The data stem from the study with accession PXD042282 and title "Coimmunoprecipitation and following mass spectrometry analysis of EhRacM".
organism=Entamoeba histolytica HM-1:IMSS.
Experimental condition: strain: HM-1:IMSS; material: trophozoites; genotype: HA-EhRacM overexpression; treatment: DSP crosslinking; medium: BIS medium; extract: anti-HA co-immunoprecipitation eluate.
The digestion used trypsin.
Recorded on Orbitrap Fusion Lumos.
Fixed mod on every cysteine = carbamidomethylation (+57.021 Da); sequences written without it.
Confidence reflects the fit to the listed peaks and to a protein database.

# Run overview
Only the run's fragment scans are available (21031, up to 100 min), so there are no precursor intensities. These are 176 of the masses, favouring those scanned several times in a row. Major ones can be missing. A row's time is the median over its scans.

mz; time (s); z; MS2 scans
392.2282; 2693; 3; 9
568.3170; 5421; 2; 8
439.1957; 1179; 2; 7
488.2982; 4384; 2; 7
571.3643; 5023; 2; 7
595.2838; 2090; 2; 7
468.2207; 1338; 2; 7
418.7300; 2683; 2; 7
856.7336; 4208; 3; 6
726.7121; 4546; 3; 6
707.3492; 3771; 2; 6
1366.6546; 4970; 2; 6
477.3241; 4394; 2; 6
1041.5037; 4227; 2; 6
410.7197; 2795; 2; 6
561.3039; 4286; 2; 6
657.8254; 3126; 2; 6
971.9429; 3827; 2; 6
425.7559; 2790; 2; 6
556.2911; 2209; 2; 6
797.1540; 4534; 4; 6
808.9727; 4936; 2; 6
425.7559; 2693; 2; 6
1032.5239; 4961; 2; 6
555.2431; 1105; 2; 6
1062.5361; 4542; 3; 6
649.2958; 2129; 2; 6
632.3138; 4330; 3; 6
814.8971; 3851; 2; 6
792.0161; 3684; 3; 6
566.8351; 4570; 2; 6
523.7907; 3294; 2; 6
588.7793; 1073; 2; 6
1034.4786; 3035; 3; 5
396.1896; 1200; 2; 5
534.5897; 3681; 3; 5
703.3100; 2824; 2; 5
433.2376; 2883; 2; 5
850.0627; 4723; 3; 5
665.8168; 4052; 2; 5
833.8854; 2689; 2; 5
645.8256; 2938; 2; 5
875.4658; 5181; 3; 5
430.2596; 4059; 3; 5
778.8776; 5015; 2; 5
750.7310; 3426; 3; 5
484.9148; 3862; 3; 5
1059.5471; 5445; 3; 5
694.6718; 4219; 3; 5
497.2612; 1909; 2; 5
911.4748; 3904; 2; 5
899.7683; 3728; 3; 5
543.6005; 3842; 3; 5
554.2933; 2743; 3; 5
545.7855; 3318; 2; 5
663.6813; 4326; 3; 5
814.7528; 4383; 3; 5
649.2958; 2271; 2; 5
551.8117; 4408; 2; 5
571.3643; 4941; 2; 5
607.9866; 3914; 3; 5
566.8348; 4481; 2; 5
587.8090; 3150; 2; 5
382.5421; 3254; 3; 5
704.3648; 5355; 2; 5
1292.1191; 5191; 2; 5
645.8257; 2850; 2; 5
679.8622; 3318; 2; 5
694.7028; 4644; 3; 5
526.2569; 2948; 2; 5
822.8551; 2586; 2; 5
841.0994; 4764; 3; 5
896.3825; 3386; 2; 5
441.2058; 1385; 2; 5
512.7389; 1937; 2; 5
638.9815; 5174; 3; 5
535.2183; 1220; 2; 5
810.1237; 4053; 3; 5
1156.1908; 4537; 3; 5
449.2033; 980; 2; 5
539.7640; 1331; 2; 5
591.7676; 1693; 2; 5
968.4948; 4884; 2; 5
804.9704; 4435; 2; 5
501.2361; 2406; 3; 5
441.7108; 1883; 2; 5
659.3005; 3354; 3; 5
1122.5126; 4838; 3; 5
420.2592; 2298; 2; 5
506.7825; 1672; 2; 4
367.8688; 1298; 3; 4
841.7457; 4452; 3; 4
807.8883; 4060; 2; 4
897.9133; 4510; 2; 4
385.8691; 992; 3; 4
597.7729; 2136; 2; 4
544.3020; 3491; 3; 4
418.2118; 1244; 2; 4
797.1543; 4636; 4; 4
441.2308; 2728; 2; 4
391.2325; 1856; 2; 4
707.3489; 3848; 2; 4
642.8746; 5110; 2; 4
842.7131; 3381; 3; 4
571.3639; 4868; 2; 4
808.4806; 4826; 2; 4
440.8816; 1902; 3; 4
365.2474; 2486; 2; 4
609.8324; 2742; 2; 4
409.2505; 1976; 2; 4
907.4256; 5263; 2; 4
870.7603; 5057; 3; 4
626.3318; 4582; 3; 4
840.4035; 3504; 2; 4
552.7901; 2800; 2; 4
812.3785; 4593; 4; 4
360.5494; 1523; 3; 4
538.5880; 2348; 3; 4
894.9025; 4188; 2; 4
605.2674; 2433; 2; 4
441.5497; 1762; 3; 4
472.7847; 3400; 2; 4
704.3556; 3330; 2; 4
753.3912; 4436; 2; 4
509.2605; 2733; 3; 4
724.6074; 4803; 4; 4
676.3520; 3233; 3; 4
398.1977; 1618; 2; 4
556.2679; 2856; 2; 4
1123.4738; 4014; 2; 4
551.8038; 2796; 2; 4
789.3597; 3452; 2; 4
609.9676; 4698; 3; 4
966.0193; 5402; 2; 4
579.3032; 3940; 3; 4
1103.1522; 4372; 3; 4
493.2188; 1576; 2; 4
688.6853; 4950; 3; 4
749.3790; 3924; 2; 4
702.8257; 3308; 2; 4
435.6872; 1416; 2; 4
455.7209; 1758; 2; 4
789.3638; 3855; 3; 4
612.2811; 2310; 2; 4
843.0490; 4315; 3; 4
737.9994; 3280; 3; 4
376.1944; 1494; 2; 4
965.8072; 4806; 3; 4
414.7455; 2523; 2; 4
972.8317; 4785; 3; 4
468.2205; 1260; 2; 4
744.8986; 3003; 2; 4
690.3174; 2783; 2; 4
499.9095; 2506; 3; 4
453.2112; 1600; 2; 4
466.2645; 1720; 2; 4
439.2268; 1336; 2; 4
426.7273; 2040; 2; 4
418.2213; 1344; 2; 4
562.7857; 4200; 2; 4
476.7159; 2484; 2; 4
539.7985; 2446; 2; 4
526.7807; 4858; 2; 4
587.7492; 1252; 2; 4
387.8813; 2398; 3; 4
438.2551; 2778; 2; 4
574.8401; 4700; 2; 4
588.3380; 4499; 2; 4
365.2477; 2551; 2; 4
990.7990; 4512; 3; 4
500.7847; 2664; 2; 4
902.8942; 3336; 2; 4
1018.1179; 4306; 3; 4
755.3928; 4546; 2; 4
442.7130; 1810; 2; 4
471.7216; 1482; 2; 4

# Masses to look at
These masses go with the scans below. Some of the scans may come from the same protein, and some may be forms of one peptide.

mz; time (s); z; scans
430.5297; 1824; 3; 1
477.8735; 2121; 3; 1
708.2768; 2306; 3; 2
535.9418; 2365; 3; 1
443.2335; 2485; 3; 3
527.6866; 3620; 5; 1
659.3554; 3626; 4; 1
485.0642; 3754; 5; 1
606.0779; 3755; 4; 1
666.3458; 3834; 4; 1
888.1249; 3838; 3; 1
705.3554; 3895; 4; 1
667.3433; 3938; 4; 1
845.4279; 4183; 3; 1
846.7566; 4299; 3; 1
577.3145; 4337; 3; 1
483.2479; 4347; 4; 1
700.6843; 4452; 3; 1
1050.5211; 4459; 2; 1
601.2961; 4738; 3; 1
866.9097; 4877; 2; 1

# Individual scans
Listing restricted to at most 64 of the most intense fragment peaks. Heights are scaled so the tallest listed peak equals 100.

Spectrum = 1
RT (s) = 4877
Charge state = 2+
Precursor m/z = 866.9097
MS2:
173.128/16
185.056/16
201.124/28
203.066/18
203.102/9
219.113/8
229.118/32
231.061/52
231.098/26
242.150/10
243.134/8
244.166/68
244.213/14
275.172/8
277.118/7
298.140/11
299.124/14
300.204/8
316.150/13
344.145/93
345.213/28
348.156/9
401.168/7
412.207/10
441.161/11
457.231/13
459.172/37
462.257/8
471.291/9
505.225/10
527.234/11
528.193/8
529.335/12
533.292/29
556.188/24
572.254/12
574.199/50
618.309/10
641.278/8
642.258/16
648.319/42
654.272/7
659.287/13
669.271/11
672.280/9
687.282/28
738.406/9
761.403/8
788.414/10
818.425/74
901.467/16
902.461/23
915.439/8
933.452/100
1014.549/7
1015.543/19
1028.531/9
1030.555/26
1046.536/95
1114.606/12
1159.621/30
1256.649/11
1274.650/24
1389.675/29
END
Suggested sequence: DDLDDLLDGIDSTTPK
Conf.: secure, 99%
Source protein: LIM zinc finger domain containing protein (EHI_022960, C4LUK9)
Fragment annotation:
mz,ion
933.452,y(9)
1046.536,y(10)
344.145,b(3)
818.425,y(8)
244.166,y(2)
231.061,b(2)
574.199,b(5)
648.319,y(6)
459.172,b(4)
229.118,int(DL)
1159.621,y(11)
1389.675,y(13)
533.292,y(5)
345.213,y(3)
201.124,int(DL-CO)
687.282,b(6)
1274.650,y(12)
556.188,b(5)-H2O
203.066,a(2)
659.287,a(6)
316.150,a(3)
457.231,int(LDDL)
669.271,b(6)-H2O
441.161,b(4)-H2O
203.102,int(TT)
1028.531,y(10)-H2O
915.439,y(9)-H2O
761.403,y(7)
401.168,int(DGID)

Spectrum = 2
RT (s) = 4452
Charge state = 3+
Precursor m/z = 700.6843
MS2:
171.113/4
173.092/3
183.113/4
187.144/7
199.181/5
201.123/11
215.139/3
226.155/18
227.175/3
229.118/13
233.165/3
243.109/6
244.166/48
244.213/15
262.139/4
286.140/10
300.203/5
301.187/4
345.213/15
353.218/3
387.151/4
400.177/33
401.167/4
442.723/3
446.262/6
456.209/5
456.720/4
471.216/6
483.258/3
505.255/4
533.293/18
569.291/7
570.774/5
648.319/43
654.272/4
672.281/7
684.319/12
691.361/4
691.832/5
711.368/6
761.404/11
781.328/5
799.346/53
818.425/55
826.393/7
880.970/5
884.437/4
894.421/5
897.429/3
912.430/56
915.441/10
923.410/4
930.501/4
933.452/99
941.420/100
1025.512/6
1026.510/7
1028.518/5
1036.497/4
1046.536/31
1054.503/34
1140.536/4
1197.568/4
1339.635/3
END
Compared with scan 1, this peptide measures about 367.23 Da heavier. The peaks in common include that scan's y(2), y(3), y(5), y(6), y(7), y(8), y(9) and y(10). Moved by the same mass: that scan's b(3) to 711.368 (b(7) here), b(4) to 826.393 (b(8) here), b(5) to 941.420 (b(9) here), b(6) to 1054.503 (b(10) here).
Suggested sequence: AAPKDDLDDLLDGIDSTTPK
Conf.: secure, 99%
Source protein: LIM zinc finger domain containing protein (EHI_022960, C4LUK9)
Fragment annotation:
mz,ion
941.420,b(9)
933.452,y(9)
818.425,y(8)
244.166,y(2)
648.319,y(6)
1054.503,b(10)
1046.536,y(10)
226.155,y(2)-H2O
533.293,y(5)
345.213,y(3)
229.118,int(DL)
684.319,int(PKDDLD)
201.123,int(DL-CO)
761.404,y(7)
915.441,y(9)-H2O
286.140,int(LDG)
569.291,int(PKDDL)
1026.510,a(10)
826.393,b(8)
711.368,b(7)
446.262,y(4)
471.216,b(9)++
456.209,int(PKDD)
1028.518,y(10)-H2O
199.181,int(LL-CO)
923.410,b(9)-H2O
1036.497,b(10)-H2O
171.113,int(GI)
401.167,int(DGID)
227.175,int(LL)
1339.635,b(13)
483.258,b(5)

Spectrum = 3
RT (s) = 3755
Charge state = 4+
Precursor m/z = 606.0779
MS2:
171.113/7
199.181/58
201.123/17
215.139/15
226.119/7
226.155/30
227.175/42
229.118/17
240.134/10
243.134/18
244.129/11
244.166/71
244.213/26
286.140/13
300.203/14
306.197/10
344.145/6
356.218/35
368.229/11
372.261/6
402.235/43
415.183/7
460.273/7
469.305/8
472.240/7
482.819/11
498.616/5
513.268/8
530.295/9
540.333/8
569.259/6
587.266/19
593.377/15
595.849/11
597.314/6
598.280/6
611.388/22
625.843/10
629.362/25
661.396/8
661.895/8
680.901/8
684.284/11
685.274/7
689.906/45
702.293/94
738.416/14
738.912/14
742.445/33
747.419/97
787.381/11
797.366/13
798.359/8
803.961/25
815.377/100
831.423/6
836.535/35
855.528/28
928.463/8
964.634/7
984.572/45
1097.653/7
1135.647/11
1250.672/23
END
Suggested sequence: KDDLDDLLDGLEDKPKPAAKPK
Conf.: secure, 99%
Source protein: LIM zinc finger domain containing protein (EHI_022960, C4LUK9)
Fragment annotation:
mz,ion
815.377,b(7)
747.419,y(14)++
702.293,b(6)
244.166,y(2)
689.906,y(13)++
836.535,y(8)
226.155,y(2)-H2O
803.961,y(15)++
611.388,y(6)
587.266,b(5)
243.134,int(LE)
201.123,int(DL-CO)
229.118,int(DL)
593.377,int(PKPAAK)
215.139,int(LE-CO)
738.912,y(14)-NH3++
738.416,y(14)-H2O++
286.140,int(LDG)
797.366,b(7)-H2O
368.229,int(KPAA)
244.129,b(2)
595.849,y(11)-H2O++
787.381,a(7)
684.284,b(6)-H2O
482.819,y(9)++
306.197,y(6)++
240.134,int(PAA)
661.895,y(12)++ 13C
928.463,b(8)
661.396,y(12)++
798.359,b(7)-NH3
680.901,y(13)-H2O++
540.333,y(10)++
415.183,int(DGLE)
226.119,b(2)-H2O
460.273,y(13)+++
472.240,b(4)
685.274,b(6)-NH3
171.113,int(GL)
964.634,y(9)
569.259,b(5)-H2O
372.261,y(3)
344.145,int(DDL)
498.616,y(14)+++
Apparently also in the isolation window: ILEIIVQPGTK (2+), giving b(2) 227.175, b(3) 356.218, y(4) 402.235, b(4) 469.305, y(5) 530.295, y(6) 629.362, y(7) 742.445, y(8) 855.528, y(9) 984.572, y(10) 1097.653

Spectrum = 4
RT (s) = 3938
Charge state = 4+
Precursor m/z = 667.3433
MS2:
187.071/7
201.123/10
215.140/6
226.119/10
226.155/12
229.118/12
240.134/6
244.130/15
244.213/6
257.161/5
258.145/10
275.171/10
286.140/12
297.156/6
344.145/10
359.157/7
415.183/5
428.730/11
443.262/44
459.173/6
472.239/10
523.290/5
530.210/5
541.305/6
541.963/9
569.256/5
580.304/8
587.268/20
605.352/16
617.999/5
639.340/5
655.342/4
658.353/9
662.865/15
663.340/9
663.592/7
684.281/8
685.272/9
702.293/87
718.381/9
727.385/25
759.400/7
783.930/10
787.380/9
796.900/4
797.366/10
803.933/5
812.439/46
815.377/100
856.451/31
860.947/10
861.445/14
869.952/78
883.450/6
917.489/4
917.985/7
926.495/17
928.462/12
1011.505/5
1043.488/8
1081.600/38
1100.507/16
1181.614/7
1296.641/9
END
Suggested sequence: KDDLDDLLDGLEDKPKPTSQPAQK
Conf.: secure, 99%
Source protein: LIM zinc finger domain containing protein (EHI_022960, C4LUK9)
Fragment annotation:
mz,ion
815.377,b(7)
702.293,b(6)
869.952,y(16)++
812.439,y(15)++
443.262,y(4)
1081.600,y(10)
856.451,y(8)
727.385,y(13)++
587.268,b(5)
926.495,y(17)++
605.352,y(11)++
1100.507,b(10)
662.865,y(12)++
244.130,b(2)
861.445,y(16)-NH3++
928.462,b(8)
286.140,int(LDG)
226.155,int(KP)
229.118,int(DL)
428.730,y(8)++
472.239,b(4)
860.947,y(16)-H2O++
258.145,y(2)-NH3
275.171,y(2)
226.119,b(2)-H2O
783.930,y(14)++
797.366,b(7)-H2O
344.145,int(DDL)
201.123,int(DL-CO)
787.380,a(7)
658.353,y(6)
541.963,y(15)+++
685.272,b(6)-NH3
718.381,y(13)-H2O++
684.281,b(6)-H2O
580.304,y(16)+++
1043.488,b(9)
759.400,y(7)
917.985,y(17)-NH3++
359.157,b(3)
541.305,y(10)++
297.156,int(QPA)
459.173,int(DDLD)
415.183,int(DGLE)
617.999,y(17)+++
803.933,y(15)-NH3++
569.256,b(5)-H2O
257.161,y(2)-H2O
917.489,y(17)-H2O++

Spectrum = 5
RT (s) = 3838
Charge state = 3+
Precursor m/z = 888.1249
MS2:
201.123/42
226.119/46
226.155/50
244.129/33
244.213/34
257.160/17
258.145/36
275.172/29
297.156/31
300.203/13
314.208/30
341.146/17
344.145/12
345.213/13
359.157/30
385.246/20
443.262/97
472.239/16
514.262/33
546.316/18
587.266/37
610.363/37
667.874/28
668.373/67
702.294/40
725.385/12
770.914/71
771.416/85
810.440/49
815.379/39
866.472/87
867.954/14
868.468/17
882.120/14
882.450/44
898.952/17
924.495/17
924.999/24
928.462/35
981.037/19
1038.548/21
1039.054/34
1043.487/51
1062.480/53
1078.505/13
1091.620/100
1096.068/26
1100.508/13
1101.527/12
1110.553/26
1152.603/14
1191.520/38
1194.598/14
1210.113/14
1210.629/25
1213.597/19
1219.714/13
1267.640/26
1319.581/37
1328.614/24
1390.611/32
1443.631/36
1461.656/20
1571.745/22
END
Suggested sequence: KDDLDDLLDGLDDKPKPTPQPAQK
Conf.: secure, 99%
Source protein: LIM zinc finger domain containing protein (EHI_022960, C4LUK9)
Fragment annotation:
mz,ion
1091.620,y(10)
443.262,y(4)
866.472,y(8)
668.373,y(6)
1043.487,b(9)
226.155,int(KP)
810.440,y(15)++
226.119,b(2)-H2O
882.450,precursor-NH3+++
702.294,b(6)
815.379,b(7)
587.266,b(5)
610.363,y(11)++
258.145,y(2)-NH3
928.462,b(8)
1039.054,y(19)++ 13C
244.129,b(2)
297.156,int(QPA)
359.157,b(3)
275.172,y(2)
667.874,y(12)++
1267.640,y(23)++
1096.068,y(20)++
1110.553,b(20)++
1328.614,b(12)
924.999,y(17)++ 13C
1571.745,b(14)
1038.548,y(19)++
1213.597,b(11)
981.037,y(18)++
546.316,y(10)++
257.160,y(2)-H2O
898.952,b(16)++
924.495,y(17)++
341.146,b(3)-H2O
472.239,b(4)
1210.113,y(22)++
882.120,precursor-H2O+++
1194.598,b(22)++
1152.603,y(21)++
867.954,y(16)++
1100.508,b(10)
1219.714,y(11)
344.145,int(DDL)
725.385,y(13)++

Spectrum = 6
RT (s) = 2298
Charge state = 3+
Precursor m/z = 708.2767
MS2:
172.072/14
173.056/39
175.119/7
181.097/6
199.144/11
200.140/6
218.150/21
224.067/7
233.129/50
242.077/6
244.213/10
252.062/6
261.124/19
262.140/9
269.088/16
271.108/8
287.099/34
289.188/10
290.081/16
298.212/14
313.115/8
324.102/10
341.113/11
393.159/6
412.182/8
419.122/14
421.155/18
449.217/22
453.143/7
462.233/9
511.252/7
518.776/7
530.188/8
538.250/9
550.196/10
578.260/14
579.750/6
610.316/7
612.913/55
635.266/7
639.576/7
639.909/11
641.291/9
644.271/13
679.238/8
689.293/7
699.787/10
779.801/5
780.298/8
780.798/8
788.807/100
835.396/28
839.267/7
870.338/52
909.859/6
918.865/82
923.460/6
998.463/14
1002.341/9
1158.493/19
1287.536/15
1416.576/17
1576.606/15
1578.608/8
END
Suggested sequence: DGNPYCEECYKEECAAK
Conf.: secure, 99%
Source protein: LIM zinc finger domain containing protein (EHI_022960, C4LUK9)
Fragment annotation:
mz,ion
788.807,y(12)++
918.865,y(14)++
612.913,y(14)+++
870.338,y(13)++
233.129,int(PY-CO)
173.056,b(2)
287.099,b(3)
835.396,y(7)
449.217,y(4)
218.150,y(2)
261.124,int(PY)
1158.493,y(9)
421.155,int(PYC)
1416.576,y(11)
290.081,int(CE)
269.088,b(3)-H2O
1576.606,y(12)
1287.536,y(10)
998.463,y(8)
578.260,y(5)
172.072,int(GN)
419.122,int(CEE)
644.271,y(10)++
324.102,int(YC)
550.196,int(PYCE)
699.787,y(11)-H2O++
289.188,y(3)
780.798,y(12)-NH3++ 13C
530.188,b(5)-NH3
679.238,int(PYCEE)
780.298,y(12)-NH3++
635.266,y(10)-H2O++
839.267,int(PYCEEC)
689.293,y(6)-H2O
453.143,int(YCE)
909.859,y(14)-H2O++
579.750,y(9)++
200.140,y(2)-H2O
779.801,y(12)-H2O++

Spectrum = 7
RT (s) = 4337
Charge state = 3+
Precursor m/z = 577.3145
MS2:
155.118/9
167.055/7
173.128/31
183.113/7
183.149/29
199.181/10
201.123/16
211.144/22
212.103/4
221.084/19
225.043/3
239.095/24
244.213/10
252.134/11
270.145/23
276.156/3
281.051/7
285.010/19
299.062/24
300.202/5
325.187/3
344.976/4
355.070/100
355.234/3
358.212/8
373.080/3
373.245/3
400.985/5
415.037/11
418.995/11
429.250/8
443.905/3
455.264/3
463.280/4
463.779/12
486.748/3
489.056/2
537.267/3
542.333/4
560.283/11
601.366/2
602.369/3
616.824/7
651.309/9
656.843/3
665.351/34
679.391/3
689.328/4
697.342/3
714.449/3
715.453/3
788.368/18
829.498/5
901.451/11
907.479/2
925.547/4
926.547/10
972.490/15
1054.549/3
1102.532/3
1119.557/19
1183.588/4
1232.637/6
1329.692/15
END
Suggested sequence: LSSIPLFALHNNFEK
Conf.: secure, 99%
Source protein: Cleavage and polyadenylation specificity factor subunit 5 (EHI_077110, C4M2T1)
Fragment annotation:
mz,ion
665.351,y(11)++
173.128,a(2)
270.145,b(3)-H2O
1119.557,y(9)
788.368,y(6)
201.123,b(2)
972.490,y(8)
1329.692,y(11)
560.283,y(9)++
901.451,y(7)
651.309,y(5)
429.250,int(PLFA)
358.212,int(PLF)
183.113,b(2)-H2O
616.824,y(10)++
1232.637,y(10)
542.333,int(PLFAL)
276.156,y(2)
537.267,y(4)
679.391,int(PLFALH)
486.748,y(8)++
656.843,y(11)-NH3++
1102.532,y(9)-NH3

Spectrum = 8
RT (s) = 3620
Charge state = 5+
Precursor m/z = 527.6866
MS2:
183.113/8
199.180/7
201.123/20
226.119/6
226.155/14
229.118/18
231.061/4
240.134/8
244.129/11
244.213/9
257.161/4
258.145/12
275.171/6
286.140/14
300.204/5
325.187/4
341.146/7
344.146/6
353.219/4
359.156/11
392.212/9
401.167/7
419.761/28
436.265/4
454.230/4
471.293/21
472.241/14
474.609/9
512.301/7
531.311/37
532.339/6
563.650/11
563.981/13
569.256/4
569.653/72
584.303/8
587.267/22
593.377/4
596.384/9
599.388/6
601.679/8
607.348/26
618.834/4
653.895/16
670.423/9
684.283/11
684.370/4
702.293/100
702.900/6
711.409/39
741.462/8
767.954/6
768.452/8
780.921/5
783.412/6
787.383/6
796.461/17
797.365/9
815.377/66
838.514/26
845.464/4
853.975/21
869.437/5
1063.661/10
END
Suggested sequence: KDDLDDLLDGLDDKPKPAAKPVQK
Conf.: secure, 99%
Source protein: LIM zinc finger domain containing protein (EHI_022960, C4LUK9)
Fragment annotation:
mz,ion
702.293,b(6)
569.653,y(16)+++
815.377,b(7)
711.409,y(13)++
531.311,y(15)+++
419.761,y(8)++
607.348,y(17)+++
838.514,y(8)
587.267,b(5)
853.975,y(16)++
471.293,y(4)
201.123,int(DL-CO)
229.118,int(DL)
796.461,y(15)++
653.895,y(12)++
226.155,int(KP)
472.241,b(4)
286.140,int(LDG)
258.145,y(2)-NH3
359.156,b(3)
684.283,b(6)-H2O
244.129,b(2)
1063.661,y(10)
797.365,b(7)-H2O
596.384,y(11)++
474.609,y(13)+++
670.423,y(6)
741.462,y(7)
240.134,int(PAA)
768.452,y(14)++ 13C
512.301,y(14)+++
401.167,int(DGLD)
341.146,b(3)-H2O
702.900,y(13)-NH3++
767.954,y(14)++
344.146,int(DDL)
599.388,y(5)
532.339,y(10)++
226.119,b(2)-H2O
275.171,y(2)
787.383,a(7)
569.256,b(5)-H2O
257.161,y(2)-H2O
325.187,int(PVQ)
436.265,y(12)+++
454.230,b(4)-H2O
845.464,y(16)-NH3++
231.061,int(DD)
593.377,int(PKPAAK)

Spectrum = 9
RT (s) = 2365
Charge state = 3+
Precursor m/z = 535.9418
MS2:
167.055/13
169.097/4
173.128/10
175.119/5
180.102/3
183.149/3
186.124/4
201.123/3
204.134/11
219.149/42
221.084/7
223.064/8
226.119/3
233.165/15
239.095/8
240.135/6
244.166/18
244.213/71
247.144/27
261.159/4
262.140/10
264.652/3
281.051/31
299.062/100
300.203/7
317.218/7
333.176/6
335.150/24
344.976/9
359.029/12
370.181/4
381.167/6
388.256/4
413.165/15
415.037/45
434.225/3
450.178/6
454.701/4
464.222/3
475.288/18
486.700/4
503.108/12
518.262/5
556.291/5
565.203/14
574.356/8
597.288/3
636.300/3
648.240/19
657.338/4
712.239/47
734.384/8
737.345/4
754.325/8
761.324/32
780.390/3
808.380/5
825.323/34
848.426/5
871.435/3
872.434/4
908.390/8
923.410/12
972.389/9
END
Suggested sequence: CGKPITTNCVSALGK
Conf.: probable, 90%
Source protein: LIM zinc finger domain containing protein (EHI_022960, C4LUK9)
Fragment annotation:
mz,ion
475.288,y(5)
204.134,y(2)
734.384,y(7)
574.356,y(6)
317.218,y(3)
556.291,b(5)
848.426,y(8)
186.124,y(2)-H2O
657.338,b(6)
388.256,y(4)
872.434,b(8)
636.300,b(12)-H2O++
Apparently also in the isolation window: VFIM(ox)DDCR (2+), giving y(1) 175.119, b(2) 247.144, y(2) 335.150, y(3) 450.178, y(4) 565.203, y(5) 712.239, y(6) 825.323, y(7) 972.389

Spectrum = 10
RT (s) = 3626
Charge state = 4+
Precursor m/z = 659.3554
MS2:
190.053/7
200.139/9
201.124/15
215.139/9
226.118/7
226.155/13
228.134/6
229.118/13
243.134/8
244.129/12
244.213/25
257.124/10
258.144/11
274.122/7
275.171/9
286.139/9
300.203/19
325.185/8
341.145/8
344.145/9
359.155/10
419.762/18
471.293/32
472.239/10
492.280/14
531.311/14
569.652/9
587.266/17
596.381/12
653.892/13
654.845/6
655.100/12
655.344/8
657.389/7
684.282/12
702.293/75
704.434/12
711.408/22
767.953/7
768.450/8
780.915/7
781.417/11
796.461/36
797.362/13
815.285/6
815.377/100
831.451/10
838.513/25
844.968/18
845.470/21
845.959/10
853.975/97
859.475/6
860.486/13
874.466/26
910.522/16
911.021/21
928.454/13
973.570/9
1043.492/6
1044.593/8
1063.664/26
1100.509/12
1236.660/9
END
The same neutral mass as scan 8, in a different charge state and at about the same time. The peaks in common include scan 8's y(11)++, y(12)++, y(13)++, y(14)++, y(15)++, y(15)+++, y(16)++ and y(16)+++.
Suggested sequence: KDDLDDLLDGLDDKPKPAAKPVQK
Conf.: secure, 99%
Source protein: LIM zinc finger domain containing protein (EHI_022960, C4LUK9)
Fragment annotation:
mz,ion
815.377,b(7)
853.975,y(16)++
702.293,b(6)
796.461,y(15)++
471.293,y(4)
1063.664,y(10)
838.513,y(8)
711.408,y(13)++
911.021,y(17)++ 13C
845.470,y(16)-NH3++
419.762,y(8)++
844.968,y(16)-H2O++
587.266,b(5)
910.522,y(17)++
201.124,int(DL-CO)
531.311,y(15)+++
928.454,b(8)
229.118,int(DL)
797.362,b(7)-H2O
226.155,int(KP)
653.892,y(12)++
655.100,precursor-NH3++++
596.381,y(11)++
684.282,b(6)-H2O
1100.509,b(10)
244.129,b(2)
258.144,y(2)-NH3
472.239,b(4)
359.155,b(3)
569.652,y(16)+++
286.139,int(LDG)
344.145,int(DDL)
200.139,int(AK)
275.171,y(2)
325.185,int(PVQ)
768.450,y(14)++ 13C
341.145,b(3)-H2O
226.118,b(2)-H2O
767.953,y(14)++
654.845,precursor-H2O++++
228.134,int(VQ)
1043.492,b(9)

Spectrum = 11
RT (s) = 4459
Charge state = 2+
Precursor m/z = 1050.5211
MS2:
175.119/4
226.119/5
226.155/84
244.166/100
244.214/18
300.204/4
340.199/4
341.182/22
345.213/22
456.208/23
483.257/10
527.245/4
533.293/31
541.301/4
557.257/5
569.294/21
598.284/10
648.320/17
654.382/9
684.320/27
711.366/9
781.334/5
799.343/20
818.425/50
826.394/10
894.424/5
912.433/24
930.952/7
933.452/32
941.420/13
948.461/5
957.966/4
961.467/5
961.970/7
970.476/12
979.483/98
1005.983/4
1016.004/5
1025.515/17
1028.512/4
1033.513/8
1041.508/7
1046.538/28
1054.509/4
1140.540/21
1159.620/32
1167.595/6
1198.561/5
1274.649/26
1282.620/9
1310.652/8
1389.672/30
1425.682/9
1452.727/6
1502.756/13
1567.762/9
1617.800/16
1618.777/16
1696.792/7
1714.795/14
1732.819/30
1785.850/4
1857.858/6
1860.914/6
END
Same neutral mass as scan 2, in a different charge state and at about the same time. Recurring here: that scan's b(10), y(2), y(3), y(5), y(6), y(8), y(9) and y(10).
Suggested sequence: AAPKDDLDDLLDGIDSTTPK
Conf.: secure, 99%
Source protein: LIM zinc finger domain containing protein (EHI_022960, C4LUK9)
Fragment annotation:
mz,ion
244.166,y(2)
979.483,y(18)++
226.155,y(2)-H2O
818.425,y(8)
933.452,y(9)
1159.620,y(11)
533.293,y(5)
1732.819,y(16)
1389.672,y(13)
1046.538,y(10)
684.320,int(PKDDLD)
1274.649,y(12)
456.208,int(PKDD)
341.182,int(PKD)
345.213,y(3)
569.294,int(PKDDL)
648.320,y(6)
1617.800,y(15)
1714.795,y(16)-H2O
1502.756,y(14)
941.420,b(9)
970.476,y(18)-H2O++
826.394,b(8)
598.284,b(6)
483.257,b(5)
1282.620,b(12)
711.366,b(7)
1567.762,b(15)
930.952,y(17)++
1041.508,precursor-H2O++
1860.914,y(17)
1452.727,b(14)
1167.595,b(11)
1054.509,b(10)

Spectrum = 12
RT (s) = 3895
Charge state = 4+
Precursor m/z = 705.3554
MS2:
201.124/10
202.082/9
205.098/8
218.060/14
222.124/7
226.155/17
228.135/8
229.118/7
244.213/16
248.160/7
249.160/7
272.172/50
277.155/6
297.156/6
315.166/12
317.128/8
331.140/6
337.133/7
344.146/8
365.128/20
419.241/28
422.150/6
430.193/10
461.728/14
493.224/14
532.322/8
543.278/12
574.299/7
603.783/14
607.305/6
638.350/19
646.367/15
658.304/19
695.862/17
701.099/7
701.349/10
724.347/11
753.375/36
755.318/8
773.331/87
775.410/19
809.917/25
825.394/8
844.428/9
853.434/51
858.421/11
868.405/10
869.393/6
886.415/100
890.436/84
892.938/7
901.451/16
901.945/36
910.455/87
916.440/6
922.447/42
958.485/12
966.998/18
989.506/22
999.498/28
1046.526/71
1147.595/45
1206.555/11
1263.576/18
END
Suggested sequence: KADDLDDLLNSLDDKPKPTSSQSSTK
Conf.: secure, 99%
Source protein: LIM zinc finger domain containing protein (EHI_022960, C4LUK9)
Fragment annotation:
mz,ion
886.415,b(8)
910.455,y(17)++
773.331,b(7)
853.434,y(16)++
1147.595,y(11)
922.447,y(9)
753.375,y(14)++
901.945,y(17)-NH3++
999.498,b(9)
809.917,y(15)++
658.304,b(6)
638.350,y(12)++
966.998,y(18)++
695.862,y(13)++
226.155,int(KP)
901.451,y(17)-H2O++
461.728,y(9)++
543.278,b(5)
958.485,y(18)-NH3++
315.166,b(3)
858.421,a(8)
724.347,y(7)
201.124,int(SL)
868.405,b(8)-H2O
701.349,precursor-NH3++++ 13C
430.193,b(4)
202.082,int(NS)
844.428,y(16)-H2O++
825.394,y(8)
344.146,int(DDL)
755.318,b(7)-H2O
228.135,int(LN)
701.099,precursor-NH3++++
574.299,y(11)++
248.160,y(2)
229.118,int(DL)
869.393,b(8)-NH3
607.305,y(17)+++
297.156,b(3)-H2O
Apparently also in the isolation window: FGCGVDENLFPR (2+), giving b(2) 205.098, y(2) 272.172, b(3) 365.128, y(3) 419.241, b(4) 422.150, y(4) 532.322, y(5) 646.367, y(6) 775.410, y(7) 890.436, y(8) 989.506, y(9) 1046.526, y(10) 1206.555, y(11) 1263.576

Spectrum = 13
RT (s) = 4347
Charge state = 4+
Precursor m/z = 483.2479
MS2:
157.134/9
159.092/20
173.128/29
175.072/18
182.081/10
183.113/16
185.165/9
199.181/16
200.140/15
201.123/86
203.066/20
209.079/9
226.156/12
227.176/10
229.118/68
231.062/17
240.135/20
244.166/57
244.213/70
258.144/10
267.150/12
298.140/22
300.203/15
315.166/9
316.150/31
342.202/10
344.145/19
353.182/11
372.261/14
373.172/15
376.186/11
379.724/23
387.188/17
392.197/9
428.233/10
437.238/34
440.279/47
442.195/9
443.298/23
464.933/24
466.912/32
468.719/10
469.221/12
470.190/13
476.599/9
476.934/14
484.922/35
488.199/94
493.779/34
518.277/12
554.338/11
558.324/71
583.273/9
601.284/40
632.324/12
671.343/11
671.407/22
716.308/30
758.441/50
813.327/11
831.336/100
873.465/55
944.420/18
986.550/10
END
Suggested sequence: KEDDLDDLLDSLDAKPK
Conf.: secure, 99%
Source protein: LIM zinc finger domain containing protein (EHI_022960, C4LUK9)
Fragment annotation:
mz,ion
831.336,b(7)
488.199,b(4)
201.123,int(SL)
558.324,y(5)
229.118,int(DL)
244.166,y(2)
873.465,y(8)
758.441,y(7)
601.284,b(5)
437.238,y(8)++
493.779,y(9)++
316.150,int(LDS)
716.308,b(6)
173.128,int(SL-CO)
443.298,y(4)
379.724,y(7)++
298.140,int(LDS-H2O)
671.407,y(6)
203.066,int(DS)
240.135,b(2)-H2O
344.145,int(DDL)
175.072,int(DS-CO)
944.420,b(8)
387.188,int(SLDA)
231.062,int(DD)
199.181,int(LL-CO)
183.113,int(SL-H2O)
200.140,int(AK)
373.172,b(3)
372.261,y(3)
470.190,b(4)-H2O
226.156,y(2)-H2O
813.327,b(7)-H2O
258.144,b(2)
986.550,y(9)
428.233,y(8)-H2O++
227.176,int(LL)
342.202,int(DLL)
583.273,b(5)-H2O
315.166,int(DAK)

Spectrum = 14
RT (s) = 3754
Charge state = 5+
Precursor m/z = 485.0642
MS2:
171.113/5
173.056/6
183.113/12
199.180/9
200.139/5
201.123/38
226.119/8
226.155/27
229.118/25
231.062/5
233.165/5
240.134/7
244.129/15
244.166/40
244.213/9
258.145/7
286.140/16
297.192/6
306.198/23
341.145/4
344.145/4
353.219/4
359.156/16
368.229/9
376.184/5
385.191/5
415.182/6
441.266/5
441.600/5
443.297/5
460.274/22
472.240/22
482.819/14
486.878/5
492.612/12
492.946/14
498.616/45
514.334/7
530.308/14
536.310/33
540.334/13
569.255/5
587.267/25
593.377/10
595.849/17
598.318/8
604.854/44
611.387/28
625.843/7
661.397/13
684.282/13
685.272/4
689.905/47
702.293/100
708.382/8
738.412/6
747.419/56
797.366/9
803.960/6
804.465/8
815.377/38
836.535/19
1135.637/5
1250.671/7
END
Same neutral mass as scan 3, in a different charge state and at about the same time. Recurring here: that scan's y(9)++, y(10)++, y(12)++, y(13)++, y(13)+++, y(14)++, y(14)+++ and y(15)++.
Suggested sequence: KDDLDDLLDGLEDKPKPAAKPK
Conf.: secure, 99%
Source protein: LIM zinc finger domain containing protein (EHI_022960, C4LUK9)
Fragment annotation:
mz,ion
702.293,b(6)
747.419,y(14)++
689.905,y(13)++
498.616,y(14)+++
604.854,y(11)++
244.166,y(2)
201.123,int(DL-CO)
815.377,b(7)
536.310,y(15)+++
611.387,y(6)
226.155,y(2)-H2O
229.118,int(DL)
587.267,b(5)
306.198,y(6)++
460.274,y(13)+++
472.240,b(4)
836.535,y(8)
595.849,y(11)-H2O++
359.156,b(3)
286.140,int(LDG)
244.129,b(2)
482.819,y(9)++
661.397,y(12)++
540.334,y(10)++
684.282,b(6)-H2O
593.377,int(PKPAAK)
797.366,b(7)-H2O
368.229,int(KPAA)
226.119,b(2)-H2O
804.465,y(15)++ 13C
240.134,int(PAA)
514.334,y(5)
738.412,y(14)-H2O++
297.192,int(KPA)
803.960,y(15)++
173.056,int(DG)
415.182,int(DGLE)
569.255,b(5)-H2O
231.062,int(DD)
171.113,int(GL)
441.600,y(12)+++ 13C
441.266,y(12)+++
200.139,int(AK)
443.297,y(4)
341.145,b(3)-H2O
685.272,b(6)-NH3
344.145,int(DDL)

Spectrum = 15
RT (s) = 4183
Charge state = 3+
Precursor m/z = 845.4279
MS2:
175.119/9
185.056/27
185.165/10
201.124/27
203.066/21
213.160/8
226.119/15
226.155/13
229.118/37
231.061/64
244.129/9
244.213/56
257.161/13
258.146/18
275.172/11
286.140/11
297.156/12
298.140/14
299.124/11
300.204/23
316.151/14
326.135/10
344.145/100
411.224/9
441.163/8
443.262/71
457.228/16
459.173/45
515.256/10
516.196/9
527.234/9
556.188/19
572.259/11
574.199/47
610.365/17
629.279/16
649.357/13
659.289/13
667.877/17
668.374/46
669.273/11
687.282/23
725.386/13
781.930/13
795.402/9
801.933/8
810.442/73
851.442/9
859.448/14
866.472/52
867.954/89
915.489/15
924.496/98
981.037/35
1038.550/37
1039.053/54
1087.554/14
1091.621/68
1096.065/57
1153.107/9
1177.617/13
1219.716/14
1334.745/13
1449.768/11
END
Against scan 5, the neutral mass is about 128.09 Da lighter. The peaks in common include scan 5's y(12)++, y(13)++, y(15)++, y(16)++, y(17)++, y(18)++, y(19)++ and y(20)++. Moved by the same mass: that scan's b(3) to 231.061 (b(2) here), b(4) to 344.145 (b(3) here), b(5) to 459.173 (b(4) here), b(6) to 574.199 (b(5) here), b(7) to 687.282 (b(6) here).
Suggested sequence: DDLDDLLDGLDDKPKPTPQPAQK
Conf.: secure, 99%
Source protein: LIM zinc finger domain containing protein (EHI_022960, C4LUK9)
Fragment annotation:
mz,ion
344.145,b(3)
924.496,y(17)++
867.954,y(16)++
810.442,y(15)++
443.262,y(4)
1091.621,y(10)
231.061,b(2)
1096.065,y(20)++
1039.053,y(19)++ 13C
866.472,y(8)
574.199,b(5)
668.374,y(6)
459.173,b(4)
1038.550,y(19)++
229.118,int(DL)
981.037,y(18)++
201.124,int(DL-CO)
687.282,b(6)
203.066,a(2)
556.188,b(5)-H2O
258.146,y(2)-NH3
667.877,y(12)++
610.365,y(11)++
457.228,int(LDDL)
226.119,int(PQ)
915.489,y(17)-H2O++
1087.554,y(20)-NH3++
1219.716,y(11)
316.151,a(3)
859.448,y(16)-NH3++
226.155,int(KP)
257.161,y(2)-H2O
659.289,a(6)
725.386,y(13)++
781.930,y(14)++
1334.745,y(12)
297.156,int(QPA)
286.140,int(LDG)
275.172,y(2)
1449.768,y(13)
669.273,b(6)-H2O
326.135,b(3)-H2O
244.129,int(DK)
441.163,b(4)-H2O
801.933,y(15)-NH3++

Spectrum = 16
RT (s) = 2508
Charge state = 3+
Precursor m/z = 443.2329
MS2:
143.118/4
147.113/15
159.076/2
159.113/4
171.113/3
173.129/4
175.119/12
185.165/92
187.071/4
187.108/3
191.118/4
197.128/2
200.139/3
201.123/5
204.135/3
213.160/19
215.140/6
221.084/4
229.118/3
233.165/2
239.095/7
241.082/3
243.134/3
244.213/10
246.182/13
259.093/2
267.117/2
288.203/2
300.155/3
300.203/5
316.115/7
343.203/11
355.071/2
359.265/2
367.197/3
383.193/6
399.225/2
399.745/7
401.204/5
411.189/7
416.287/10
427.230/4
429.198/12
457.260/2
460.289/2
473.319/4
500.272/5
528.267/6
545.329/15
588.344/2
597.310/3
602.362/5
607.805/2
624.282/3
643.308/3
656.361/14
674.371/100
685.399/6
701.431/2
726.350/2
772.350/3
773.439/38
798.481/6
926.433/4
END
Suggested sequence: IGEDDPVEGLKR
Conf.: probable, 90%
Source protein: Cleavage and polyadenylation specificity factor subunit 5 (EHI_077110, C4M2T1)
Fragment annotation:
mz,ion
175.119,y(1)
399.745,y(7)++
798.481,y(7)
602.362,y(5)
143.118,a(2)
473.319,y(4)
200.139,y(3)-NH3++
171.113,b(2)
300.155,b(3)
701.431,y(6)
607.805,y(11)++
457.260,y(8)++

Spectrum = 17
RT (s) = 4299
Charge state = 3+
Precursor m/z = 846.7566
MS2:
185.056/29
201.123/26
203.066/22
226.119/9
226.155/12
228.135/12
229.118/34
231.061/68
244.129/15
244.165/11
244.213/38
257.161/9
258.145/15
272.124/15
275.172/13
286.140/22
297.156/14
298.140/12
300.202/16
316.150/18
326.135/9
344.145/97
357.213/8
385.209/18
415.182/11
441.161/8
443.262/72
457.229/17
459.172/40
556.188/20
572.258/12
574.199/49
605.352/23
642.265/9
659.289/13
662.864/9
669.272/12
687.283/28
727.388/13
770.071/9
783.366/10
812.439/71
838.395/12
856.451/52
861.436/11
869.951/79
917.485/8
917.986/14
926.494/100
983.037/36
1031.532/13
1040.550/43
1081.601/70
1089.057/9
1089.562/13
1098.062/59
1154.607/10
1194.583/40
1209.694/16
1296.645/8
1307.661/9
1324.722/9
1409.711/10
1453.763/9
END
Relative to scan 4, the neutral mass is about 128.10 Da lighter. The peaks in common include that scan's y(8), y(10), y(11)++, y(12)++, y(13)++, y(15)++, y(16)++ and y(17)++. Shifted by that mass: that scan's b(3) to 231.061 (b(2) here), b(4) to 344.145 (b(3) here), b(5) to 459.172 (b(4) here), b(6) to 574.199 (b(5) here), b(7) to 687.283 (b(6) here).
Suggested sequence: DDLDDLLDGLEDKPKPTSQPAQK
Conf.: secure, 99%
Source protein: LIM zinc finger domain containing protein (EHI_022960, C4LUK9)
Fragment annotation:
mz,ion
926.494,y(17)++
344.145,b(3)
869.951,y(16)++
443.262,y(4)
812.439,y(15)++
1081.601,y(10)
231.061,b(2)
1098.062,y(20)++
856.451,y(8)
574.199,b(5)
1040.550,y(19)++
459.172,b(4)
983.037,y(18)++
229.118,int(DL)
687.283,b(6)
201.123,int(DL-CO)
605.352,y(11)++
203.066,a(2)
286.140,int(LDG)
556.188,b(5)-H2O
316.150,a(3)
457.229,int(LDDL)
1209.694,y(11)
258.145,y(2)-NH3
244.129,int(DK)
917.986,y(17)-NH3++
297.156,int(QPA)
659.289,a(6)
1089.562,y(20)-H2O++ 13C
275.172,y(2)
727.388,y(13)++
226.155,int(KP)
669.272,b(6)-H2O
861.436,y(16)-NH3++
415.182,int(DGLE)
1154.607,y(21)++
662.864,y(12)++
257.161,y(2)-H2O
770.071,y(21)+++
1453.763,y(13)
226.119,int(QP)
326.135,b(3)-H2O
1324.722,y(12)
1089.057,y(20)-H2O++
917.485,y(17)-H2O++
441.161,b(4)-H2O

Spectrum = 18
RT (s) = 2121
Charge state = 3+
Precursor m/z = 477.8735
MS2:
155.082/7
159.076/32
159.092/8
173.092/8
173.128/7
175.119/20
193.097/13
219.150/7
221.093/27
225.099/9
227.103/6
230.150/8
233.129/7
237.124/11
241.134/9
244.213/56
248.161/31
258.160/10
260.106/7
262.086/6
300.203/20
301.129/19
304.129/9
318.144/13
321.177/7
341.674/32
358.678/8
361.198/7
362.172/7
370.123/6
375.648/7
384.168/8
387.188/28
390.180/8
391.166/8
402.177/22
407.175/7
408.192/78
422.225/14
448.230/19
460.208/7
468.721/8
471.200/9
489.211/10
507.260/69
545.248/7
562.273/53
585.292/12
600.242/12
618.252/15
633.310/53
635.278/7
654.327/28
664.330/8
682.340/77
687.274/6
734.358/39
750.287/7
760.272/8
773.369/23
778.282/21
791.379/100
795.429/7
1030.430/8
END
Suggested sequence: TYHSECFVCTK
Conf.: secure, 99%
Source protein: LIM zinc finger domain containing protein (EHI_022960, C4LUK9)
Fragment annotation:
mz,ion
408.192,y(3)
507.260,y(4)
248.161,y(2)
654.327,y(5)
402.177,b(3)
778.282,b(6)
618.252,b(5)
600.242,b(5)-H2O
237.124,a(2)
489.211,b(4)
471.200,b(4)-H2O
1030.430,y(8)
760.272,b(6)-H2O
390.180,y(3)-H2O
384.168,b(3)-H2O
391.166,y(3)-NH3
230.150,y(2)-H2O
750.287,a(6)
407.175,int(CFV)
Apparently also in the isolation window: YGTANSWR (2+), giving y(1) 175.119, b(2) 221.093, y(2) 361.198, y(3) 448.230, y(4) 562.273, y(5) 633.310, y(6) 734.358, y(7) 791.379

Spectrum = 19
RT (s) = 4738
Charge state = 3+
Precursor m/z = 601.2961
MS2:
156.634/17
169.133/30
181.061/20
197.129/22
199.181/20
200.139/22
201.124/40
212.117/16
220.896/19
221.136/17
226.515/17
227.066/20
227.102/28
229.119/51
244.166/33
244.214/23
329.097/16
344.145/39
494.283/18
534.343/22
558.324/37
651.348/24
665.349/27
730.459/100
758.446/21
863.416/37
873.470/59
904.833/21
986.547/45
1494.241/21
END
Relative to scan 13, this peptide measures about 128.10 Da lighter. Recurring here: that scan's y(2), y(5), y(7), y(8) and y(9).
Suggested sequence: EDDLDDLLDSLDAKPK
Conf.: probable, 90%
Source protein: LIM zinc finger domain containing protein (EHI_022960, C4LUK9)
Fragment annotation:
mz,ion
873.470,y(8)
986.547,y(9)
344.145,int(DDL)
558.324,y(5)
244.166,y(2)
665.349,y(12)++
758.446,y(7)
227.066,b(2)-H2O

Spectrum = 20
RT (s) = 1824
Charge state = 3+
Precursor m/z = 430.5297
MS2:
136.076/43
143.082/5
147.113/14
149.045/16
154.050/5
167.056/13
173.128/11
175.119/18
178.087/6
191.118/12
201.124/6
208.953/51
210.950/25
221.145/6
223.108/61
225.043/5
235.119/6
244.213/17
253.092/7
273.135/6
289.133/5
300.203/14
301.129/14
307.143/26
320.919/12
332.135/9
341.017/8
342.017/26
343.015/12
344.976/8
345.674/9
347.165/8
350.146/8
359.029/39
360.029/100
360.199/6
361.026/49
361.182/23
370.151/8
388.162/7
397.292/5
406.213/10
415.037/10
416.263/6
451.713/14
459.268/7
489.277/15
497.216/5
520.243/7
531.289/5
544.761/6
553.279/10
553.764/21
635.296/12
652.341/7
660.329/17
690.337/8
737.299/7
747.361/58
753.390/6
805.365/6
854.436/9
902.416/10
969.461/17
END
Suggested sequence: SYHPDHFVCK
Conf.: secure, 99%
Source protein: LIM zinc finger domain containing protein (EHI_022960, C4LUK9)
Fragment annotation:
mz,ion
223.108,a(2)
136.076,imm(Y)
307.143,y(2)
147.113,y(1)
451.713,y(7)++
553.279,y(4)
902.416,y(7)
406.213,y(3)
345.674,y(5)++
370.151,b(3)-H2O
350.146,int(HPD)
690.337,y(5)
347.165,y(8)+++
388.162,b(3)
737.299,b(6)
520.243,y(8)++
805.365,y(6)
497.216,int(PDHF)
289.133,y(2)-H2O
Apparently also in the isolation window: FASM(ox)YHDTTYKGER (4+), giving y(1) 175.119, y(3) 361.182, y(4) 489.277, y(5) 652.341, y(6) 753.390, y(7) 854.436, y(8) 969.461

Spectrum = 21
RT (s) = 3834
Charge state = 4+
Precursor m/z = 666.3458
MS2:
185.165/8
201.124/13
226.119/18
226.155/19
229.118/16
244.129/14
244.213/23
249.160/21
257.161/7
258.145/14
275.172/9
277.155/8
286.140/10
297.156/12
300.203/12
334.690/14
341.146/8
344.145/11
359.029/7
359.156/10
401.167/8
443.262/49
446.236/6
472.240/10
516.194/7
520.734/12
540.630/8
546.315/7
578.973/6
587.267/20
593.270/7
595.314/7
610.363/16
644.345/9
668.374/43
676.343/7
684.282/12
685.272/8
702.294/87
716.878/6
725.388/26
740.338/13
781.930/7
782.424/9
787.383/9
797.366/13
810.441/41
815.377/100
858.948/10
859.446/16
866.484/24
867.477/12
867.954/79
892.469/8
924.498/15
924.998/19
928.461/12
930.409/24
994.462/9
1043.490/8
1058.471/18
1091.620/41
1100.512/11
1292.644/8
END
Same neutral mass as scan 5, at another charge and at about the same time. Shared peaks include scan 5's y(6), y(10), y(10)++, y(11)++, y(13)++, y(15)++, y(16)++ and y(17)++.
Suggested sequence: KDDLDDLLDGLDDKPKPTPQPAQK
Conf.: secure, 99%
Source protein: LIM zinc finger domain containing protein (EHI_022960, C4LUK9)
Fragment annotation:
mz,ion
815.377,b(7)
702.294,b(6)
867.954,y(16)++
443.262,y(4)
668.374,y(6)
810.441,y(15)++
1091.620,y(10)
725.388,y(13)++
587.267,b(5)
924.998,y(17)++ 13C
226.155,int(KP)
226.119,b(2)-H2O
859.446,y(16)-NH3++
610.363,y(11)++
229.118,int(DL)
924.498,y(17)++
244.129,b(2)
334.690,y(6)++
258.145,y(2)-NH3
201.124,int(DL-CO)
797.366,b(7)-H2O
684.282,b(6)-H2O
928.461,b(8)
297.156,int(QPA)
1100.512,b(10)
344.145,int(DDL)
286.140,int(LDG)
359.156,b(3)
858.948,y(16)-H2O++
472.240,b(4)
787.383,a(7)
275.172,y(2)
540.630,y(15)+++
1043.490,b(9)
401.167,int(DGLD)
685.272,b(6)-NH3
341.146,b(3)-H2O
781.930,y(14)++
546.315,y(10)++
257.161,y(2)-H2O
716.878,y(13)-NH3++
578.973,y(16)+++

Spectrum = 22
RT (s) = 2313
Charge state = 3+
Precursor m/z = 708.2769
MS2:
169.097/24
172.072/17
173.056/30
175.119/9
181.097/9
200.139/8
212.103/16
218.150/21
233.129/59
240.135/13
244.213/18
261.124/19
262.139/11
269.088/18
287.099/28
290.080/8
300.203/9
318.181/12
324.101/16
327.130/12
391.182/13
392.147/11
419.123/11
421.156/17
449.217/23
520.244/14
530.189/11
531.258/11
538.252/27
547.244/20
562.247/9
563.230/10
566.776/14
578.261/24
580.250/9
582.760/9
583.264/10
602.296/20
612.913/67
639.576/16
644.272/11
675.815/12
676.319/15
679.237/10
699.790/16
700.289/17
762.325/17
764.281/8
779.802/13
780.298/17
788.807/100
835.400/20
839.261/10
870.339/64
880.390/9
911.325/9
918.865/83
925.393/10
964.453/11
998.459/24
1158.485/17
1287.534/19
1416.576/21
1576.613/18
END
The same precursor as scan 6 and at about the same time. Recurring here: that scan's y(10), y(10)++, y(11), y(12), y(12)++, y(13)++, y(14)++ and y(14)+++.
Suggested sequence: DGNPYCEECYKEECAAK
Conf.: secure, 99%
Source protein: LIM zinc finger domain containing protein (EHI_022960, C4LUK9)
Fragment annotation:
mz,ion
788.807,y(12)++
918.865,y(14)++
612.913,y(14)+++
870.339,y(13)++
233.129,int(PY-CO)
173.056,b(2)
287.099,b(3)
578.261,y(5)
998.459,y(8)
449.217,y(4)
218.150,y(2)
1416.576,y(11)
835.400,y(7)
1287.534,y(10)
261.124,int(PY)
269.088,b(3)-H2O
1576.613,y(12)
172.072,int(GN)
1158.485,y(9)
700.289,y(11)-H2O++ 13C
421.156,int(PYC)
780.298,y(12)-NH3++
699.790,y(11)-H2O++
212.103,int(NP)
324.101,int(YC)
779.802,y(12)-H2O++
530.189,b(5)-NH3
419.123,int(CEE)
644.272,y(10)++
679.237,int(PYCEE)
290.080,int(CE)
764.281,b(12)-H2O++
200.139,y(2)-H2O

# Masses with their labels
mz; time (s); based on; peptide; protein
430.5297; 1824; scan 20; SYHPDHFVCK; LIM zinc finger domain containing protein (C4LUK9)
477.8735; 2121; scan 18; TYHSECFVCTK; LIM zinc finger domain containing protein (C4LUK9)
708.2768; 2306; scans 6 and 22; DGNPYCEECYKEECAAK; LIM zinc finger domain containing protein (C4LUK9)
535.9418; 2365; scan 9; CGKPITTNCVSALGK; LIM zinc finger domain containing protein (C4LUK9)
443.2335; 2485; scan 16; IGEDDPVEGLKR; Cleavage and polyadenylation specificity factor subunit 5 (C4M2T1)
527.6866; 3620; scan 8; KDDLDDLLDGLDDKPKPAAKPVQK; LIM zinc finger domain containing protein (C4LUK9)
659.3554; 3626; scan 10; KDDLDDLLDGLDDKPKPAAKPVQK; LIM zinc finger domain containing protein (C4LUK9)
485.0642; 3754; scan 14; KDDLDDLLDGLEDKPKPAAKPK; LIM zinc finger domain containing protein (C4LUK9)
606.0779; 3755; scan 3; KDDLDDLLDGLEDKPKPAAKPK; LIM zinc finger domain containing protein (C4LUK9)
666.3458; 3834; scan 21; KDDLDDLLDGLDDKPKPTPQPAQK; LIM zinc finger domain containing protein (C4LUK9)
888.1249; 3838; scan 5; KDDLDDLLDGLDDKPKPTPQPAQK; LIM zinc finger domain containing protein (C4LUK9)
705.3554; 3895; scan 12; KADDLDDLLNSLDDKPKPTSSQSSTK; LIM zinc finger domain containing protein (C4LUK9)
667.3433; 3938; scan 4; KDDLDDLLDGLEDKPKPTSQPAQK; LIM zinc finger domain containing protein (C4LUK9)
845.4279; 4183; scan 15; DDLDDLLDGLDDKPKPTPQPAQK; LIM zinc finger domain containing protein (C4LUK9)
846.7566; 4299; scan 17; DDLDDLLDGLEDKPKPTSQPAQK; LIM zinc finger domain containing protein (C4LUK9)
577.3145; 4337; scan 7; LSSIPLFALHNNFEK; Cleavage and polyadenylation specificity factor subunit 5 (C4M2T1)
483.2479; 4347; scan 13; KEDDLDDLLDSLDAKPK; LIM zinc finger domain containing protein (C4LUK9)
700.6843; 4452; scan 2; AAPKDDLDDLLDGIDSTTPK; LIM zinc finger domain containing protein (C4LUK9)
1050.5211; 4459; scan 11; AAPKDDLDDLLDGIDSTTPK; LIM zinc finger domain containing protein (C4LUK9)
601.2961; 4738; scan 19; EDDLDDLLDSLDAKPK; LIM zinc finger domain containing protein (C4LUK9)
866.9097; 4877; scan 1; DDLDDLLDGIDSTTPK; LIM zinc finger domain containing protein (C4LUK9)

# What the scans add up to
- Scans 1, 2, 3, 4, 5, 6, 8, 9, 10, 11, 12, 13, 14, 15, 17, 18, 19, 20, 21 and 22: 15 peptides of LIM zinc finger domain containing protein (EHI_022960, C4LUK9). These scans cover residues 48-64, 71-96, 101-214, 252-261, 296-321 and 335-351 of its 470 residues.
- Scans 7 and 16: 2 peptides of Cleavage and polyadenylation specificity factor subunit 5 (EHI_077110, C4M2T1). These scans cover residues 142-153 and 221-235 of its 255 residues.